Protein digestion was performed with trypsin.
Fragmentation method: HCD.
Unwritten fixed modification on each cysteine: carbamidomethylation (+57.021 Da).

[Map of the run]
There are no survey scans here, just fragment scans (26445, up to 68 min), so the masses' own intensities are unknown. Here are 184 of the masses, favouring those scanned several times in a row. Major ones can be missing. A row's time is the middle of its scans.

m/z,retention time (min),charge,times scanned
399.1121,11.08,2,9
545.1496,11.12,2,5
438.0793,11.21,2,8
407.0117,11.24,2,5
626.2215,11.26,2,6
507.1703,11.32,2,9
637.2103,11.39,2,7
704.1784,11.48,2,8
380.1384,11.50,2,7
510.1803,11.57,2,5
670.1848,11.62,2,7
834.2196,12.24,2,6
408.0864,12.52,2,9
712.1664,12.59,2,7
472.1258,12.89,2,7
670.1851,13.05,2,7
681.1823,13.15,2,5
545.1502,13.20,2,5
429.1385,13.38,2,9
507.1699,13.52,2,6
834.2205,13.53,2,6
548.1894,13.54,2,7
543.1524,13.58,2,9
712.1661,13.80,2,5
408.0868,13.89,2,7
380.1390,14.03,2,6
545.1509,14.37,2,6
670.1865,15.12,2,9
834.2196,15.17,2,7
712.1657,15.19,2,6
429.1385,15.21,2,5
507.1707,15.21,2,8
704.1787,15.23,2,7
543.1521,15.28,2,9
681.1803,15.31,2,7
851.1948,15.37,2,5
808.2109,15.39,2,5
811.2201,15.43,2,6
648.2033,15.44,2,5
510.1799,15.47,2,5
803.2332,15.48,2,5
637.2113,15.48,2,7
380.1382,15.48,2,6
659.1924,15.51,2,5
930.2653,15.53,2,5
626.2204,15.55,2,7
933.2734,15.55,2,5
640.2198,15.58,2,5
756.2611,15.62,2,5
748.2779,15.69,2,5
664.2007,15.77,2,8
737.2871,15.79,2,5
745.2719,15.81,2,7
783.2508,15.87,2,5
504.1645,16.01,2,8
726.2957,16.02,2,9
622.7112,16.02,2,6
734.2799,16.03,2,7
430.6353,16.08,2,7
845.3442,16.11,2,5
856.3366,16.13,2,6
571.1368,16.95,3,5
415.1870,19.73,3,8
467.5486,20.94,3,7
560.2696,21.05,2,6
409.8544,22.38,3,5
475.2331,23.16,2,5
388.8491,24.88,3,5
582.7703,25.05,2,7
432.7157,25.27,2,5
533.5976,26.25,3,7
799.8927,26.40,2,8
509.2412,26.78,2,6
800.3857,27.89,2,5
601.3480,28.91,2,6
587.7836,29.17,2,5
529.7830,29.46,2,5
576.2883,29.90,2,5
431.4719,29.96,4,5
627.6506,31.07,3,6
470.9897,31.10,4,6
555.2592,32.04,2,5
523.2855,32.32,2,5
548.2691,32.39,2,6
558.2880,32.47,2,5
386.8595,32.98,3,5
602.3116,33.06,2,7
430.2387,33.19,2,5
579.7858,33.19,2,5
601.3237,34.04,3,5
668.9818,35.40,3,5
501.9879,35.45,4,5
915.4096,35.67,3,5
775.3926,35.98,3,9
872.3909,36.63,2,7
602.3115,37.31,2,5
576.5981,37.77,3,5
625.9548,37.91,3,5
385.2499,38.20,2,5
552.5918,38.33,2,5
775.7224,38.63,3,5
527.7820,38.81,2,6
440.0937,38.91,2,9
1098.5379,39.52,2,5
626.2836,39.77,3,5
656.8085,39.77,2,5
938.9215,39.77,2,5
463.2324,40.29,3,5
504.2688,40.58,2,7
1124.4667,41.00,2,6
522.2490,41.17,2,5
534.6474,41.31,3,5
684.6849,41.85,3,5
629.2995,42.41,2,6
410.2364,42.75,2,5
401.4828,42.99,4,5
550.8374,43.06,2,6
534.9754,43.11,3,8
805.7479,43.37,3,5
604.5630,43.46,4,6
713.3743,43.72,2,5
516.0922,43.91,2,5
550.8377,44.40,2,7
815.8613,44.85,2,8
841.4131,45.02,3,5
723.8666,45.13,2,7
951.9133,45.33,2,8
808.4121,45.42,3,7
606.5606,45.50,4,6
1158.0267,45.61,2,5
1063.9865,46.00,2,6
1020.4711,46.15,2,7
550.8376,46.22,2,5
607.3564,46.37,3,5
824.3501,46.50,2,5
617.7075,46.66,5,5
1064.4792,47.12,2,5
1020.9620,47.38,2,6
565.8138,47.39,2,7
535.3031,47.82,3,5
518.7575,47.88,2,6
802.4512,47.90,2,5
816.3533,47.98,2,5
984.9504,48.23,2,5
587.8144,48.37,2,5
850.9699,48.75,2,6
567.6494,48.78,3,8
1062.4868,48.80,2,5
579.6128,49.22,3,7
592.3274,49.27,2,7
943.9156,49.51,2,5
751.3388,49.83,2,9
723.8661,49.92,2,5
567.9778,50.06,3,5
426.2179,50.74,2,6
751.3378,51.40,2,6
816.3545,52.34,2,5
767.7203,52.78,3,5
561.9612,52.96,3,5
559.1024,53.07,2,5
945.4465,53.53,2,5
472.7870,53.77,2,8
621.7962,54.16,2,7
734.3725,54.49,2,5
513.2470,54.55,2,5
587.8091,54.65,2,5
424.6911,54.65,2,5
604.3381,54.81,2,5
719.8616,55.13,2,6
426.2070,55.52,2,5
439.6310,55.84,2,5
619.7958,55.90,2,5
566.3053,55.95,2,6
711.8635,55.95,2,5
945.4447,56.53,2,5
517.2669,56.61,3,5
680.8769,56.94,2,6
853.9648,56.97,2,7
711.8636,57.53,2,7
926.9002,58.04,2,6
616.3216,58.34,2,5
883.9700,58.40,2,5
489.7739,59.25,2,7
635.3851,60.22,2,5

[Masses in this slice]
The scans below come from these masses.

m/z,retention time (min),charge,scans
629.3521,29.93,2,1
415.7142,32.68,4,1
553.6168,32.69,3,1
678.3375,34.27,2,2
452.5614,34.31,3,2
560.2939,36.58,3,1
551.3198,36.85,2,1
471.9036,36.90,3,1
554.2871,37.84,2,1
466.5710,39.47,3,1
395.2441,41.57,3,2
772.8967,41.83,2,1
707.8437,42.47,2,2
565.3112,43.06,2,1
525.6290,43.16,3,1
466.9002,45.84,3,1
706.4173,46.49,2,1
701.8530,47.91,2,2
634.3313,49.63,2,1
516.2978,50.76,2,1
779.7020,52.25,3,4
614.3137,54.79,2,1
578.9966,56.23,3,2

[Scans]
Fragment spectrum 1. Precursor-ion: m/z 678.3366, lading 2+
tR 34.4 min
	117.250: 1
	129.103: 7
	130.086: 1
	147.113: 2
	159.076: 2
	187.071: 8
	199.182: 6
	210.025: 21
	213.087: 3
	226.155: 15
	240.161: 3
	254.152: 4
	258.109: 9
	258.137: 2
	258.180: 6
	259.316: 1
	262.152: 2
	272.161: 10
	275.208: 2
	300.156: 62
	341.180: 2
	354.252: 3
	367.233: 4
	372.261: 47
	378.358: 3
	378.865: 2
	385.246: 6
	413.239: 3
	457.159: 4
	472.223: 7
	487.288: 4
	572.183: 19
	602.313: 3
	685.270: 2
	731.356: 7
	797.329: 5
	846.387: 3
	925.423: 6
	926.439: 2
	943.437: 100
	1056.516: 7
First choice: ADLIPDEDDPKK
Reliability: 99%
What each peak is: 129.10 -> y1-H2O, 130.09 -> y1-NH3, 147.11 -> y1, 159.08 -> a2, 187.07 -> b2, 213.09 -> int PD, 226.16 -> int PK, 258.18 -> y2-NH3, 272.16 -> a3, 275.21 -> y2, 300.16 -> b3, 341.18 -> int DPK, 354.25 -> y3-H2O, 372.26 -> y3, 385.25 -> a4, 413.24 -> b4, 457.16 -> int PDED, 472.22 -> y8++, 487.29 -> y4, 572.18 -> int PDEDD, 602.31 -> y5, 731.36 -> y6, 846.39 -> y7, 925.42 -> y8-H2O, 943.44 -> y8, 1056.52 -> y9

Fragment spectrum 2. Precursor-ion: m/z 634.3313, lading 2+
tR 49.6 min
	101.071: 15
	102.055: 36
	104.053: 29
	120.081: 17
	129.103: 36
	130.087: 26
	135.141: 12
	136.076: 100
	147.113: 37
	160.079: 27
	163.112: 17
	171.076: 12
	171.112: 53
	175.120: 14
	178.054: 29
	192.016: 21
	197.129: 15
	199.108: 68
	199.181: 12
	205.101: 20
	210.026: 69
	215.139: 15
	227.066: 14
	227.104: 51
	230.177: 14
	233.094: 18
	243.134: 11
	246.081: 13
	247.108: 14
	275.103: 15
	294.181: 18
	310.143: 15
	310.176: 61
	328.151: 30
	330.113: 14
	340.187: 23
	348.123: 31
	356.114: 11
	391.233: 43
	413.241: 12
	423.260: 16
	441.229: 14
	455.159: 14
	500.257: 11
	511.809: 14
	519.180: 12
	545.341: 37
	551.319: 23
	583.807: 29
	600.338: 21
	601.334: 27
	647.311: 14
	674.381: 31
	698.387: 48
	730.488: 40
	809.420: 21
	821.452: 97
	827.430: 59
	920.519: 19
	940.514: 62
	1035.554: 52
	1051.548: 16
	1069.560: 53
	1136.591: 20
First choice: TPELEFGAIYK
Reliability: 99%
What each peak is: 102.06 -> imm E, 120.08 -> imm F, 129.10 -> y1-H2O, 130.09 -> y1-NH3, 136.08 -> imm Y, 147.11 -> y1, 171.11 -> a2, 199.11 -> b2, 215.14 -> int EL-CO, 227.10 -> int PE, 243.13 -> int EL, 310.14 -> b3-H2O, 310.18 -> y2, 328.15 -> b3, 340.19 -> int PEL, 423.26 -> y3, 551.32 -> y5, 583.81 -> y10++, 698.39 -> y6, 809.42 -> y7-H2O, 827.43 -> y7, 940.51 -> y8, 1051.55 -> y9-H2O, 1069.56 -> y9

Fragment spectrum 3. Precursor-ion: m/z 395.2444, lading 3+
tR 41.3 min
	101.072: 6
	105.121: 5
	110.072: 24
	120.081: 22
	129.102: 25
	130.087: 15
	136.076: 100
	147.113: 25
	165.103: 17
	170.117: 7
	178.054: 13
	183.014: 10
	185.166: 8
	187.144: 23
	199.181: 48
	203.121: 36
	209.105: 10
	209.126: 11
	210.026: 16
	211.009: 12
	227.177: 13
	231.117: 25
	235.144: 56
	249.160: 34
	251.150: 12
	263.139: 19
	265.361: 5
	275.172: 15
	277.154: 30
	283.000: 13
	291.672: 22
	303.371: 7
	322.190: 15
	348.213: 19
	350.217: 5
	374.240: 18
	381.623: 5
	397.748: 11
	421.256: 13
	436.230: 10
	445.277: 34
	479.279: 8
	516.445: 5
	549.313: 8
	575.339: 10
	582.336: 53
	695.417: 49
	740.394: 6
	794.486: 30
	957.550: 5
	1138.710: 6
First choice: ILYVLHAVGAK
Reliability: 99%
What each peak is: 110.07 -> imm H, 129.10 -> y1-H2O, 130.09 -> y1-NH3, 136.08 -> imm Y, 147.11 -> y1, 199.18 -> a2, 209.11 -> int HA, 227.18 -> b2, 235.14 -> int YV-CO, 249.16 -> int LY-CO, 251.15 -> int LH, 263.14 -> int YV, 275.17 -> y3, 277.15 -> int LY, 291.67 -> y6++, 322.19 -> int LHA, 348.21 -> y7++, 350.22 -> int VLH, 374.24 -> y4, 397.75 -> y8++, 421.26 -> int VLHA, 445.28 -> y5, 479.28 -> y9++, 582.34 -> y6, 695.42 -> y7, 794.49 -> y8, 957.55 -> y9

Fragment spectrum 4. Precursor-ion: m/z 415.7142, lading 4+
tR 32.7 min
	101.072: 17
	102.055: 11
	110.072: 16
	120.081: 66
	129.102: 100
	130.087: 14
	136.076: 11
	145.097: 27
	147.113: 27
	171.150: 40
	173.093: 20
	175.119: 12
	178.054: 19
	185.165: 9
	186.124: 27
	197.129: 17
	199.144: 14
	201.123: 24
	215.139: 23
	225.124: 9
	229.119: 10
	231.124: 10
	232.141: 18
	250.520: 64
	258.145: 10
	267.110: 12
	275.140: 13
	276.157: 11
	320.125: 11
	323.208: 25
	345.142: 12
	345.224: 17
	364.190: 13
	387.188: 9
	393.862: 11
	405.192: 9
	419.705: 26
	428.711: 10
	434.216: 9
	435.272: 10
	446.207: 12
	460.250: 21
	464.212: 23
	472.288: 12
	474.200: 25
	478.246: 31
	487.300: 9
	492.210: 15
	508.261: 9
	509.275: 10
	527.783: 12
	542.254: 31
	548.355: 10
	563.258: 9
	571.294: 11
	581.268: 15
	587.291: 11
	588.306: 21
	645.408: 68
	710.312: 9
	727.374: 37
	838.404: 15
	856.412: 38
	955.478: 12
First choice: TADGFIVVEGKHEEK with an M+1 precursor
Reliability: 99%
What each peak is: 102.06 -> imm E, 110.07 -> imm H, 120.08 -> imm F, 129.10 -> y1-H2O, 130.09 -> y1-NH3, 145.10 -> a2, 147.11 -> y1, 173.09 -> b2, 258.15 -> y2-H2O, 276.16 -> y2, 320.13 -> int DGF, 345.14 -> b4, 364.19 -> y6++, 387.19 -> y3-H2O, 405.19 -> y3, 419.71 -> y7-H2O++, 428.71 -> y7++, 464.21 -> a5, 474.20 -> b5-H2O, 478.25 -> y8++, 492.21 -> b5, 527.78 -> y9++, 542.25 -> y4, 587.29 -> b6-H2O, 727.37 -> y6, 838.40 -> y7-H2O, 856.41 -> y7, 955.48 -> y8

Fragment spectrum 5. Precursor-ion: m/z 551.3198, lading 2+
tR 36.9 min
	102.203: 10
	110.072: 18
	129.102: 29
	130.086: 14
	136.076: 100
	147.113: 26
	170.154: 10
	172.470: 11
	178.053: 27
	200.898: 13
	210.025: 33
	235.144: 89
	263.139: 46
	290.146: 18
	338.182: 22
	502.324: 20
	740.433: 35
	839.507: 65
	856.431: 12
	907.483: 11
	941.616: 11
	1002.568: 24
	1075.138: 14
First choice: VYVTHLLEK
Reliability: 99%
What each peak is: 110.07 -> imm H, 129.10 -> y1-H2O, 130.09 -> y1-NH3, 136.08 -> imm Y, 147.11 -> y1, 235.14 -> a2, 263.14 -> b2, 338.18 -> int VTH, 502.32 -> y4, 740.43 -> y6, 839.51 -> y7, 1002.57 -> y8

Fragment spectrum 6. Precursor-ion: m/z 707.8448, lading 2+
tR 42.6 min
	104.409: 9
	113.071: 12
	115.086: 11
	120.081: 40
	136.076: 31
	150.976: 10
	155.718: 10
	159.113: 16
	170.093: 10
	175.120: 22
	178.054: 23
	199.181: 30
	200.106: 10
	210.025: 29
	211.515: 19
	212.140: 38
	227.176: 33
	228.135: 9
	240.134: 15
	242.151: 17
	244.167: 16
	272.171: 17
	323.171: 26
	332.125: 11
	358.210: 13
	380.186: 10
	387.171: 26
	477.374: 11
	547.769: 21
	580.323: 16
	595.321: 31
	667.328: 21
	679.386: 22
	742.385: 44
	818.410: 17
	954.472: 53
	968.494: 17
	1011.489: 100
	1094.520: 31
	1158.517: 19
First choice: RVM(ox)GPDFGYVTR with an M+1 precursor
Reliability: 90%
What each peak is: 120.08 -> imm F, 136.08 -> imm Y, 175.12 -> y1, 358.21 -> y3-NH3, 595.32 -> y5, 742.39 -> y6, 954.47 -> y8, 1011.49 -> y9, 1094.52 -> y10-CH4SO, 1158.52 -> y10

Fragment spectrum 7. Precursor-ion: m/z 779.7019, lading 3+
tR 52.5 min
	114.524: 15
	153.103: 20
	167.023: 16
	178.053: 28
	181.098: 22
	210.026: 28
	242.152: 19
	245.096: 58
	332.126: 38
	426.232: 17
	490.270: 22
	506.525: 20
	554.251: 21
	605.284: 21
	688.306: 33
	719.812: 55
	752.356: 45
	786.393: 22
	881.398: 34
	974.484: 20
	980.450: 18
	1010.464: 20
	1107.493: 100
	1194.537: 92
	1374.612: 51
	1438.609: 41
First choice: LQTTDNLLPM(ox)SPEEFDEVSR
Reliability: 90%
What each peak is: 242.15 -> b2, 245.10 -> int PM(ox), 332.13 -> int PM(ox)S, 426.23 -> b4-H2O, 490.27 -> y4, 554.25 -> y9++, 605.28 -> y5, 719.81 -> y12++, 752.36 -> y6, 786.39 -> b7, 881.40 -> y7, 1107.49 -> y9, 1194.54 -> y10, 1374.61 -> y12-CH4SO, 1438.61 -> y12

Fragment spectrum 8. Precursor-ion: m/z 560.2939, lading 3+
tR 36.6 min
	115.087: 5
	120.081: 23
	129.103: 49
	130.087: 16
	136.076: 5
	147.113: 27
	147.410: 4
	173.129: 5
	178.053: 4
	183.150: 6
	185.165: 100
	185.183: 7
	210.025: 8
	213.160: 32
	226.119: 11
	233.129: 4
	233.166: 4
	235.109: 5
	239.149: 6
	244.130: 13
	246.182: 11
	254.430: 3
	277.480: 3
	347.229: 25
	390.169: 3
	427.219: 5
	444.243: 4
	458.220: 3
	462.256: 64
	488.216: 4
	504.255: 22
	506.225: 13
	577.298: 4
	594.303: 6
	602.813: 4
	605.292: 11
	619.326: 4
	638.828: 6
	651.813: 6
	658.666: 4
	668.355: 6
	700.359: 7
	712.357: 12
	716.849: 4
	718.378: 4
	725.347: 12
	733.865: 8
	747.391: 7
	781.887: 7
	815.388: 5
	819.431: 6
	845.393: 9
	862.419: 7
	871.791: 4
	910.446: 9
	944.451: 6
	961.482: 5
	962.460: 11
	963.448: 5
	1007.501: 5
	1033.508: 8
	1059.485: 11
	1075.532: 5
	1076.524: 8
First choice: unknown

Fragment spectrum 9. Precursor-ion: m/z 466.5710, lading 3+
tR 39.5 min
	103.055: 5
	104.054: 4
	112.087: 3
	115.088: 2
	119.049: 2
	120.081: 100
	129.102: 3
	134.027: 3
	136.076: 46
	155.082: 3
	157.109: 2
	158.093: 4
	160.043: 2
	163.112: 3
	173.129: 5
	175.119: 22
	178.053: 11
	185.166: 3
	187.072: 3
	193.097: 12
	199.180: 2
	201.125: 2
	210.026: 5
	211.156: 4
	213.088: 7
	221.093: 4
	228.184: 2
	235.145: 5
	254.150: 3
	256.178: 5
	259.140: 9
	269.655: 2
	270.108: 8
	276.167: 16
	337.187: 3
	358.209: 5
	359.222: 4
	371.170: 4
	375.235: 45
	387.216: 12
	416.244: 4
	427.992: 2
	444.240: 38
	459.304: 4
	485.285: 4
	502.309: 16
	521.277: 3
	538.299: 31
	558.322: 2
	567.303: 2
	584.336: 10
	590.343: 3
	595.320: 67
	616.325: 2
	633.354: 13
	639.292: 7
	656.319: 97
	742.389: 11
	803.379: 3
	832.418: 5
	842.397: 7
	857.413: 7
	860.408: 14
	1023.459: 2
First choice: RVMGPDFGYVTR
Reliability: 99%
What each peak is: 104.05 -> imm M, 112.09 -> imm R-NH3, 120.08 -> b2-NH3++, 136.08 -> imm Y, 155.08 -> int GP, 157.11 -> y1-H2O, 158.09 -> y1-NH3, 173.13 -> int VT-CO, 175.12 -> y1, 193.10 -> int GY-CO, 201.13 -> int VT, 213.09 -> int PD, 221.09 -> int GY, 228.18 -> a2, 256.18 -> b2, 259.14 -> y2-NH3, 269.66 -> y4++, 270.11 -> int GPD, 276.17 -> y2, 358.21 -> y3-NH3, 359.22 -> a3, 375.24 -> y3, 387.22 -> b3, 416.24 -> a4, 444.24 -> b4, 521.28 -> y4-NH3, 538.30 -> y4, 595.32 -> y5, 639.29 -> b6-NH3, 656.32 -> b6, 742.39 -> y6, 832.42 -> a8, 842.40 -> b8-H2O, 857.41 -> y7, 860.41 -> b8

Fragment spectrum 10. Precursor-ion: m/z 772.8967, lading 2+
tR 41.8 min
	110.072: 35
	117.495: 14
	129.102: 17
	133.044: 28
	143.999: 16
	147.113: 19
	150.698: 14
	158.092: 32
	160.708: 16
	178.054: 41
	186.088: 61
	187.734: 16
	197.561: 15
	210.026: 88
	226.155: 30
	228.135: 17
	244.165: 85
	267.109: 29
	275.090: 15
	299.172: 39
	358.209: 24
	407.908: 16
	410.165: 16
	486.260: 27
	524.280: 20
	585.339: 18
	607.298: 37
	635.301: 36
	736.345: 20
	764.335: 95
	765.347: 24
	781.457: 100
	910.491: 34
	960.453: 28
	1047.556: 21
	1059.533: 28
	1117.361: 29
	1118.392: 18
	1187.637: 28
First choice: (pyro)-QLLCHEPVVQNPK
Reliability: 99%
What each peak is: 110.07 -> imm H, 129.10 -> y1-H2O, 133.04 -> imm C(cam), 147.11 -> y1, 226.16 -> y2-H2O, 228.14 -> int VQ, 244.17 -> y2, 267.11 -> int HE, 358.21 -> y3, 486.26 -> y4, 524.28 -> y9++, 585.34 -> y5, 607.30 -> a5, 635.30 -> b5, 736.35 -> a6, 764.34 -> b6, 781.46 -> y7, 910.49 -> y8, 960.45 -> b8, 1047.56 -> y9, 1059.53 -> b9

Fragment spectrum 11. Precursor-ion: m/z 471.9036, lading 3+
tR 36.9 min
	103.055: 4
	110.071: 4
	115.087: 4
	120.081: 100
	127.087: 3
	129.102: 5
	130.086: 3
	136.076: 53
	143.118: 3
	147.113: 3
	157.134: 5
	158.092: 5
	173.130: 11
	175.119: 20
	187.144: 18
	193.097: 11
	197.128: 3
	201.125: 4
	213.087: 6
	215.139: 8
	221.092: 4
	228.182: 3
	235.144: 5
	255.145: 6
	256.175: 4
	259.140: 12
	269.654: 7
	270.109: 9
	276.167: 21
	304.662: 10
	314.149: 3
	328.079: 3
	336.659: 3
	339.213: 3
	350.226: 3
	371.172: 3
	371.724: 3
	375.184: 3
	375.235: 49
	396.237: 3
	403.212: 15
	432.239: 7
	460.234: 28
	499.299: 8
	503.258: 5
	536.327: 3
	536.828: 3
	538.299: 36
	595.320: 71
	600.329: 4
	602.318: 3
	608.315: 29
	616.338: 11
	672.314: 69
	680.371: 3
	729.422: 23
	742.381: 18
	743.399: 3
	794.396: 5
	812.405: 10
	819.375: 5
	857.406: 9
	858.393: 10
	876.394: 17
Relative to scan 9, this peptide measures about 16.00 Da heavier. The peaks in common include that scan's y1, y2, y3, y4, y4++, y5, y6 and y7. Moved by the same mass: scan 9's b3 to 403.21, b4 to 460.23, b6 to 672.31, b8 to 876.39.
First choice: RVM(ox)GPDFGYVTR
Reliability: 99%
What each peak is: 120.08 -> b2-NH3++, 136.08 -> imm Y, 158.09 -> y1-NH3, 173.13 -> int VT-CO, 175.12 -> y1, 193.10 -> int GY-CO, 201.13 -> int VT, 213.09 -> int PD, 221.09 -> int GY, 228.18 -> a2, 256.18 -> b2, 259.14 -> y2-NH3, 269.65 -> y4++, 270.11 -> int GPD, 276.17 -> y2, 336.66 -> b6++, 339.21 -> b3-CH4SO, 375.24 -> y3, 396.24 -> b4-CH4SO, 403.21 -> b3, 432.24 -> a4, 460.23 -> b4, 538.30 -> y4, 595.32 -> y5, 608.32 -> b6-CH4SO, 672.31 -> b6, 742.38 -> y6, 812.41 -> b8-CH4SO, 819.38 -> b7, 857.41 -> y7, 858.39 -> b8-H2O, 876.39 -> b8

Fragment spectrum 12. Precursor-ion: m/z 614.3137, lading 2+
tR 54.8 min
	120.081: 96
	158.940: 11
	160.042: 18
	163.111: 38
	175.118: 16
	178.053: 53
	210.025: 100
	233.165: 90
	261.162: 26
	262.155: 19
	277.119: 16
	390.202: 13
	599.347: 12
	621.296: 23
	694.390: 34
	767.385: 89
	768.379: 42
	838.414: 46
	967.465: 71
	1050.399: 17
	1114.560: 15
First choice: LFEAPNFFSR
Reliability: 98%
What each peak is: 120.08 -> imm F, 175.12 -> y1, 233.17 -> a2, 261.16 -> b2, 262.16 -> y2, 277.12 -> int FE, 390.20 -> b3, 767.39 -> y6, 838.41 -> y7, 967.47 -> y8

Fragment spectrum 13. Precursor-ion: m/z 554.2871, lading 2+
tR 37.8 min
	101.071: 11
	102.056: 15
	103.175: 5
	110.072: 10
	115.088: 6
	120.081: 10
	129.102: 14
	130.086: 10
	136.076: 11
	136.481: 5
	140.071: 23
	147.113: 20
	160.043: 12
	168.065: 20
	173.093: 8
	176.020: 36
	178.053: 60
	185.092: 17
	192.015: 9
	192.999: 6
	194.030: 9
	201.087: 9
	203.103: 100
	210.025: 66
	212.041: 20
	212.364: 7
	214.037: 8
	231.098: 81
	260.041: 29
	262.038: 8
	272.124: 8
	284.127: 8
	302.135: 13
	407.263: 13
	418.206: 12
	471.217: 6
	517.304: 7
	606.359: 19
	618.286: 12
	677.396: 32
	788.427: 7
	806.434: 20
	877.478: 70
First choice: TEAEAAQFIK
Reliability: 99%
What each peak is: 101.07 -> imm Q, 102.06 -> imm E, 120.08 -> imm F, 129.10 -> y1-H2O, 130.09 -> y1-NH3, 147.11 -> y1, 173.09 -> int EA-CO, 201.09 -> int EA, 203.10 -> a2, 231.10 -> b2, 272.12 -> int AEA, 284.13 -> b3-H2O, 302.14 -> b3, 407.26 -> y3, 418.21 -> int AAQF, 606.36 -> y5, 677.40 -> y6, 788.43 -> y7-H2O, 806.43 -> y7, 877.48 -> y8

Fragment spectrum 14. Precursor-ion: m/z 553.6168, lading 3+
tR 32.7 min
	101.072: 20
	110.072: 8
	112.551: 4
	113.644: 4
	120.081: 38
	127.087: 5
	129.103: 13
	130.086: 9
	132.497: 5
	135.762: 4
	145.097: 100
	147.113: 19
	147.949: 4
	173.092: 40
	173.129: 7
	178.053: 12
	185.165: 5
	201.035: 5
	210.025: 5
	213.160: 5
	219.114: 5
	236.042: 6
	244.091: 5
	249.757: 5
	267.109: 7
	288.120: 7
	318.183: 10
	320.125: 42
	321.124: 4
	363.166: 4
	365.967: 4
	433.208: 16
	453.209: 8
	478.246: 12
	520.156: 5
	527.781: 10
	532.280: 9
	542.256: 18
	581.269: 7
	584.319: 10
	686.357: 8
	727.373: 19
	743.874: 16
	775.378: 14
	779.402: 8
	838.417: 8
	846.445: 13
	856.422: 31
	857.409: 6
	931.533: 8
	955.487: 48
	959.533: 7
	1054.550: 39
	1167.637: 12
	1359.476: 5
First choice: TADGFIVVEGKHEEK
Reliability: 99%
What each peak is: 110.07 -> imm H, 120.08 -> imm F, 129.10 -> y1-H2O, 130.09 -> y1-NH3, 145.10 -> a2, 147.11 -> y1, 173.09 -> b2, 185.17 -> int IV-CO, 213.16 -> int IV, 244.09 -> int ADG, 267.11 -> int HE, 288.12 -> b3, 318.18 -> int GFI, 320.13 -> int DGF, 433.21 -> int DGFI, 478.25 -> y8++, 527.78 -> y9++, 542.26 -> y4, 584.32 -> y10++, 686.36 -> y12++, 727.37 -> y6, 743.87 -> y13++, 779.40 -> y14++, 838.42 -> y7-H2O, 856.42 -> y7, 955.49 -> y8, 1054.55 -> y9, 1167.64 -> y10

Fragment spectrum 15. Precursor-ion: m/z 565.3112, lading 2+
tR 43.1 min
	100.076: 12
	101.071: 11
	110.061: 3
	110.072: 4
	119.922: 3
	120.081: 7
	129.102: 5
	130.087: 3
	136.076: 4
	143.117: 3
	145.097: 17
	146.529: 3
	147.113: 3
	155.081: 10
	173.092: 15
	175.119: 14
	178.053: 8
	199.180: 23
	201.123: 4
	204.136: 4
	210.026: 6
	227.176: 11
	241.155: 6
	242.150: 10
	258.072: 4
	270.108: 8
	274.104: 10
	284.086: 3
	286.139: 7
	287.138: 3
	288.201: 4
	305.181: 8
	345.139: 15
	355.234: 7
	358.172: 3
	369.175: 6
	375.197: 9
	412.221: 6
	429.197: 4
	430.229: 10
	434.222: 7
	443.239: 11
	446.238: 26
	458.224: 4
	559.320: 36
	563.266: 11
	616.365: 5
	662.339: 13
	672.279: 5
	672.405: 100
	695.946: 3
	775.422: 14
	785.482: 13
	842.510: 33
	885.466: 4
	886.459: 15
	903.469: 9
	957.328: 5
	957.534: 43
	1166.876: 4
First choice: ATDGILLAAER
Reliability: 90%
What each peak is: 145.10 -> a2, 155.08 -> b2-H2O, 173.09 -> b2, 175.12 -> y1, 199.18 -> int IL-CO, 227.18 -> int IL, 270.11 -> b3-H2O, 274.10 -> int TDG, 286.14 -> int DGI, 287.14 -> y2-NH3, 345.14 -> b4, 358.17 -> y3-NH3, 375.20 -> y3, 430.23 -> a5, 446.24 -> y4, 458.22 -> b5, 559.32 -> y5, 672.41 -> y6, 785.48 -> y7, 842.51 -> y8, 957.53 -> y9

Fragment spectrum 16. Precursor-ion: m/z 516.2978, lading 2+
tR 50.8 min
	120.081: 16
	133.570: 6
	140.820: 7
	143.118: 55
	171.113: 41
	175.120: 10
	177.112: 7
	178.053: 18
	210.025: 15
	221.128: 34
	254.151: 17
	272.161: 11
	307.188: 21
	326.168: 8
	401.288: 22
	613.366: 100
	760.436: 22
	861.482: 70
First choice: AVTFPDIIR
Reliability: 99%
What each peak is: 120.08 -> imm F, 143.12 -> a2, 171.11 -> b2, 175.12 -> y1, 254.15 -> b3-H2O, 272.16 -> b3, 307.19 -> y5++, 401.29 -> y3, 613.37 -> y5, 760.44 -> y6, 861.48 -> y7

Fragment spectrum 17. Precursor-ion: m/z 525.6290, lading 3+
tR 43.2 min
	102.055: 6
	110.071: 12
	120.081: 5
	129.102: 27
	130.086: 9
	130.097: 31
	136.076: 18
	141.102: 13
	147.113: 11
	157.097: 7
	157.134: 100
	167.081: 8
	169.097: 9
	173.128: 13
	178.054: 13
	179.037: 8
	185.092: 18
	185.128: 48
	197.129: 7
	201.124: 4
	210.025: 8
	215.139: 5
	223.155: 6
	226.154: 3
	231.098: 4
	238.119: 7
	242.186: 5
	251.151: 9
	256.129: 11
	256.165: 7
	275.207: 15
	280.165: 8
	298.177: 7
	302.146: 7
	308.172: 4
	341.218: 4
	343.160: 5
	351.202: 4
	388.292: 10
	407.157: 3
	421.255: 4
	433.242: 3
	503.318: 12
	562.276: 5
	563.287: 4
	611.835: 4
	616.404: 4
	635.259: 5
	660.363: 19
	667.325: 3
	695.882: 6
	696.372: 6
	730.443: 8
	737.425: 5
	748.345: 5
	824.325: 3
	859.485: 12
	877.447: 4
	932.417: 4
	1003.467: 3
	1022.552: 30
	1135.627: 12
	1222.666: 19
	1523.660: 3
First choice: AIAPSIYENLDIKK
Reliability: 99%
What each peak is: 102.06 -> imm E, 129.10 -> y1-H2O, 130.09 -> y1-NH3, 136.08 -> imm Y, 141.10 -> int AP-CO, 147.11 -> y1, 157.10 -> int PS-CO, 157.13 -> a2, 167.08 -> int PS-H2O, 169.10 -> int AP, 173.13 -> int SI-CO, 185.09 -> int PS, 185.13 -> b2, 201.12 -> int SI, 238.12 -> int APS-H2O, 242.19 -> int IK, 256.13 -> int APS, 256.17 -> b3, 275.21 -> y2, 280.17 -> int PSI-H2O, 298.18 -> int PSI, 343.16 -> int NLD, 388.29 -> y3, 407.16 -> int YEN, 503.32 -> y4, 611.84 -> y10++, 616.40 -> y5, 660.36 -> y11++, 695.88 -> y12++, 730.44 -> y6, 859.49 -> y7, 1022.55 -> y8, 1135.63 -> y9, 1222.67 -> y10

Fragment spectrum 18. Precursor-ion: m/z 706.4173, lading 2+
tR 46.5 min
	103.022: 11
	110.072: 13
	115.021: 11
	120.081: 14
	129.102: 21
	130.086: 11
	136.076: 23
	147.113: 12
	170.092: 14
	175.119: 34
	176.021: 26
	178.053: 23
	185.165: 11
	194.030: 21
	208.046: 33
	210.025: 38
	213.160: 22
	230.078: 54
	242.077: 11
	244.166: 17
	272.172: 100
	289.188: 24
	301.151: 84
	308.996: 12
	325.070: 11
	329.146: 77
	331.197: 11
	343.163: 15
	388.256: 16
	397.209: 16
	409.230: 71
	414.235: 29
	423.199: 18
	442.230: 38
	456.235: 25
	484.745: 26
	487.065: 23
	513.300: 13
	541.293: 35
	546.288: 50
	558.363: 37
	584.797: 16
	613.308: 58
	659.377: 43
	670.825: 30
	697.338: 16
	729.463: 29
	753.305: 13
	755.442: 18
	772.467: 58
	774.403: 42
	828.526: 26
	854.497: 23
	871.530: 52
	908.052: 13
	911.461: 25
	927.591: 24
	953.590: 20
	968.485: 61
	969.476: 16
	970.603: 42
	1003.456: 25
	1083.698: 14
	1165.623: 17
First choice: GGDVLVVGR(cit)GIVAAK
Reliability: 45%
Other contenders: GGDVIVVGR(cit)GIVAAK (confidence 45%)
What each peak is under the best match: 129.10 -> y1-H2O, 130.09 -> y1-NH3, 147.11 -> y1, 230.08 -> b3, 289.19 -> y3, 301.15 -> a4, 329.15 -> b4, 388.26 -> y4, 414.24 -> a5, 442.23 -> b5, 513.30 -> a6, 541.29 -> b6, 558.36 -> y6, 755.44 -> y8-NH3, 772.47 -> y8, 871.53 -> y9, 953.59 -> y10-NH3, 970.60 -> y10, 1083.70 -> y11

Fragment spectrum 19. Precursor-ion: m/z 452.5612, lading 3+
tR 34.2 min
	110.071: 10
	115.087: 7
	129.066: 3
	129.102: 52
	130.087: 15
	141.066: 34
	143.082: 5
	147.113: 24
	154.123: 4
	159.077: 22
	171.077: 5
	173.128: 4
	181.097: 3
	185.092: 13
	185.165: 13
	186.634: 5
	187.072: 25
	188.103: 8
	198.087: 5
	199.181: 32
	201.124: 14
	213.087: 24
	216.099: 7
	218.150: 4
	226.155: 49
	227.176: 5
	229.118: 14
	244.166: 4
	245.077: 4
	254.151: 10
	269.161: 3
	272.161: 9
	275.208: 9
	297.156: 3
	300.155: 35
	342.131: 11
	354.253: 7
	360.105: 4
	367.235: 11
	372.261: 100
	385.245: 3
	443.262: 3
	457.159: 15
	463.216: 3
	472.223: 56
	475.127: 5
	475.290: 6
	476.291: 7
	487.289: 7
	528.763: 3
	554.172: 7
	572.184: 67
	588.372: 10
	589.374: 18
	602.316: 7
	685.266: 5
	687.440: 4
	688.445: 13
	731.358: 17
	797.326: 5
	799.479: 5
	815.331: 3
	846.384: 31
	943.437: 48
The same neutral mass as scan 1, in a different charge state and at about the same time. The peaks in common include scan 1's y2, y3, y4, y5, y6, y7, y8 and y8++.
First choice: ADLIPDEDDPKK
Reliability: 99%
What each peak is: 129.10 -> y1-H2O, 130.09 -> y1-NH3, 147.11 -> y1, 159.08 -> a2, 185.09 -> int PD-CO, 186.63 -> y3++, 187.07 -> b2, 199.18 -> int LI-CO, 201.12 -> int DL-CO, 213.09 -> int PD, 226.16 -> int PK, 227.18 -> int LI, 229.12 -> int DL, 245.08 -> int DE, 272.16 -> a3, 275.21 -> y2, 300.16 -> b3, 342.13 -> int PDE, 354.25 -> y3-H2O, 360.11 -> int DED, 372.26 -> y3, 457.16 -> int PDED, 463.22 -> y8-H2O++, 472.22 -> y8++, 487.29 -> y4, 528.76 -> y9++, 572.18 -> int PDEDD, 602.32 -> y5, 731.36 -> y6, 846.38 -> y7, 943.44 -> y8

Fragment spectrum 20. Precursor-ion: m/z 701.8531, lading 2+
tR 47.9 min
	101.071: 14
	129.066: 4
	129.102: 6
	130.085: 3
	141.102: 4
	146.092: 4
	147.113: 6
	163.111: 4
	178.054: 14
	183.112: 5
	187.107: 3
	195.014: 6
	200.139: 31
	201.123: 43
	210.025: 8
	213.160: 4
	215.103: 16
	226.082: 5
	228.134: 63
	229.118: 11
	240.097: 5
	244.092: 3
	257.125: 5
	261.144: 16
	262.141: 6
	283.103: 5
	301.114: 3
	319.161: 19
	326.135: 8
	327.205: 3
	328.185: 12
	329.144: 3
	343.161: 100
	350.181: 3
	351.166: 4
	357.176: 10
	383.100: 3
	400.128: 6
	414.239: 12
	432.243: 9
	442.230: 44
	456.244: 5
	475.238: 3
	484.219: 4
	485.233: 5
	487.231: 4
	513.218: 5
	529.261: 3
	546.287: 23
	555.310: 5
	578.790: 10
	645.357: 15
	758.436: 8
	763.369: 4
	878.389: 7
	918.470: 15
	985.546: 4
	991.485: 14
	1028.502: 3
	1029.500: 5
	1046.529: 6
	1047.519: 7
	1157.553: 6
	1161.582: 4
First choice: DIQQCLVNIGDK
Reliability: 99%
What each peak is: 101.07 -> imm Q, 129.10 -> y1-H2O, 130.09 -> y1-NH3, 147.11 -> y1, 201.12 -> a2, 229.12 -> b2, 262.14 -> y2, 319.16 -> y3, 327.21 -> int LVN, 357.18 -> b3, 414.24 -> y4-H2O, 432.24 -> y4, 485.23 -> b4, 487.23 -> int CLVN, 529.26 -> y5-NH3, 546.29 -> y5, 578.79 -> y10-H2O++, 645.36 -> y6, 758.44 -> y7, 918.47 -> y8, 1029.50 -> y9-NH3, 1046.53 -> y9, 1157.55 -> y10-NH3

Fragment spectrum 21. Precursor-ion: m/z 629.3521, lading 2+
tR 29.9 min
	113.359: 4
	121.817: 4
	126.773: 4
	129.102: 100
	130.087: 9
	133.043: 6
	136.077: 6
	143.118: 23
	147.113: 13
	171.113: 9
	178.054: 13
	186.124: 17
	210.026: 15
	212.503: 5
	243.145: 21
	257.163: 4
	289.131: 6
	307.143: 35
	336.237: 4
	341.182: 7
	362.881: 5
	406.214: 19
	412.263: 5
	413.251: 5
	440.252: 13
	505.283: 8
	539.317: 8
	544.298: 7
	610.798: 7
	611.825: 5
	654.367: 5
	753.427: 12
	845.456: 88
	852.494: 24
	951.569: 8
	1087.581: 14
First choice: GIGGKPGSVVVCK
Reliability: 99%
What each peak is: 129.10 -> y1-H2O, 130.09 -> y1-NH3, 133.04 -> imm C(cam), 143.12 -> a2, 147.11 -> y1, 171.11 -> b2, 186.12 -> int GK, 243.15 -> int GGK, 289.13 -> y2-H2O, 307.14 -> y2, 341.18 -> int PGSV, 406.21 -> y3, 413.25 -> b5, 440.25 -> int PGSVV, 505.28 -> y4, 539.32 -> int PGSVVV, 544.30 -> y11++, 654.37 -> b8, 753.43 -> b9, 845.46 -> y8, 852.49 -> b10, 951.57 -> b11, 1087.58 -> y11

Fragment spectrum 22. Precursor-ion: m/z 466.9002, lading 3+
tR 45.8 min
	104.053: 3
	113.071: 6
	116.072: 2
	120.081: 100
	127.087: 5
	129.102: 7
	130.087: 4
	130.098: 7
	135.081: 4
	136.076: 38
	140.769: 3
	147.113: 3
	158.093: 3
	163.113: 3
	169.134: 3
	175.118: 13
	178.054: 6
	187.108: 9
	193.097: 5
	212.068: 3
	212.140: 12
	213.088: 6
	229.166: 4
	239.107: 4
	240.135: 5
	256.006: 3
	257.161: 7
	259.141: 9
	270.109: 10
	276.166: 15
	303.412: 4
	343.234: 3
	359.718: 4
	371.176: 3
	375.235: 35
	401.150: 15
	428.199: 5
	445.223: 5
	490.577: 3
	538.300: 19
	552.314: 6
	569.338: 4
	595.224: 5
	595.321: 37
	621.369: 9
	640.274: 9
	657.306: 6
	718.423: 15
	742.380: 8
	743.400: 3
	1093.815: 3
Relative to scan 9, the neutral mass is about 0.99 Da heavier. The peaks in common include scan 9's y1, y2, y3, y4, y5 and y6. Moved by the same mass: scan 9's b2 to 257.16, b4 to 445.22, b6 to 657.31.
First choice: R(cit)VMGPDFGYVTR
Reliability: 90%
What each peak is: 104.05 -> imm M, 120.08 -> b2-H2O++, 130.10 -> a1, 136.08 -> imm Y, 158.09 -> y1-NH3, 175.12 -> y1, 213.09 -> int PD, 229.17 -> a2, 240.14 -> b2-NH3, 257.16 -> b2, 259.14 -> y2-NH3, 270.11 -> int GPD, 276.17 -> y2, 371.18 -> b3-NH3, 375.24 -> y3, 401.15 -> int MGPD, 428.20 -> b4-NH3, 445.22 -> b4, 538.30 -> y4, 595.32 -> y5, 640.27 -> b6-NH3, 657.31 -> b6, 742.38 -> y6

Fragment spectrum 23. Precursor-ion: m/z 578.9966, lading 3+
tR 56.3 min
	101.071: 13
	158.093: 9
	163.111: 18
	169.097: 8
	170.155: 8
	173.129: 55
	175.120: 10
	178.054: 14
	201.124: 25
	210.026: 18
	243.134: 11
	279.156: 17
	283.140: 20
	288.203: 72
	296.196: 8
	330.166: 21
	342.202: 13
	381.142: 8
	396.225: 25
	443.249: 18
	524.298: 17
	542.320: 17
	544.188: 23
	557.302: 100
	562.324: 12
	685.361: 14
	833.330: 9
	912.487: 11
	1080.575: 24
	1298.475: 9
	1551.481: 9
First choice: TVELVLPANLQPGDLR
Reliability: 99%
What each peak is: 101.07 -> imm Q, 158.09 -> y1-NH3, 169.10 -> int PA, 173.13 -> a2, 175.12 -> y1, 201.12 -> b2, 243.13 -> int EL, 279.16 -> y5++, 283.14 -> int PAN, 288.20 -> y2, 330.17 -> b3, 342.20 -> int VEL, 396.23 -> int LPAN, 443.25 -> b4, 524.30 -> b5-H2O, 542.32 -> b5, 557.30 -> y5, 685.36 -> y6, 912.49 -> y8, 1080.58 -> y10

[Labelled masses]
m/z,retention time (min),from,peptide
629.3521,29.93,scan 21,GIGGKPGSVVVCK
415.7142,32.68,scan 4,TADGFIVVEGKHEEK with an M+1 precursor
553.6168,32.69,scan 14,TADGFIVVEGKHEEK
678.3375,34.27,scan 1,ADLIPDEDDPKK
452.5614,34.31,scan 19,ADLIPDEDDPKK
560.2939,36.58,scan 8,unknown
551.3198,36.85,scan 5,VYVTHLLEK
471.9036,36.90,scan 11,RVM(ox)GPDFGYVTR
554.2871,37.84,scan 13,TEAEAAQFIK
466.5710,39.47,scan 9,RVMGPDFGYVTR
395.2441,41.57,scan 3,ILYVLHAVGAK
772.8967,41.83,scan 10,(pyro)-QLLCHEPVVQNPK
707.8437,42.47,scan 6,RVM(ox)GPDFGYVTR with an M+1 precursor
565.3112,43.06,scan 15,ATDGILLAAER
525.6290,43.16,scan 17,AIAPSIYENLDIKK
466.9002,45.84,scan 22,R(cit)VMGPDFGYVTR
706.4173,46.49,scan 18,GGDVLVVGR(cit)GIVAAK (I or L uncertain)
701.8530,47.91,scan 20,DIQQCLVNIGDK
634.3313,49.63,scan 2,TPELEFGAIYK
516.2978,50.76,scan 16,AVTFPDIIR
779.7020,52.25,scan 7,LQTTDNLLPM(ox)SPEEFDEVSR
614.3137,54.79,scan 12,LFEAPNFFSR
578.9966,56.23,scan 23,TVELVLPANLQPGDLR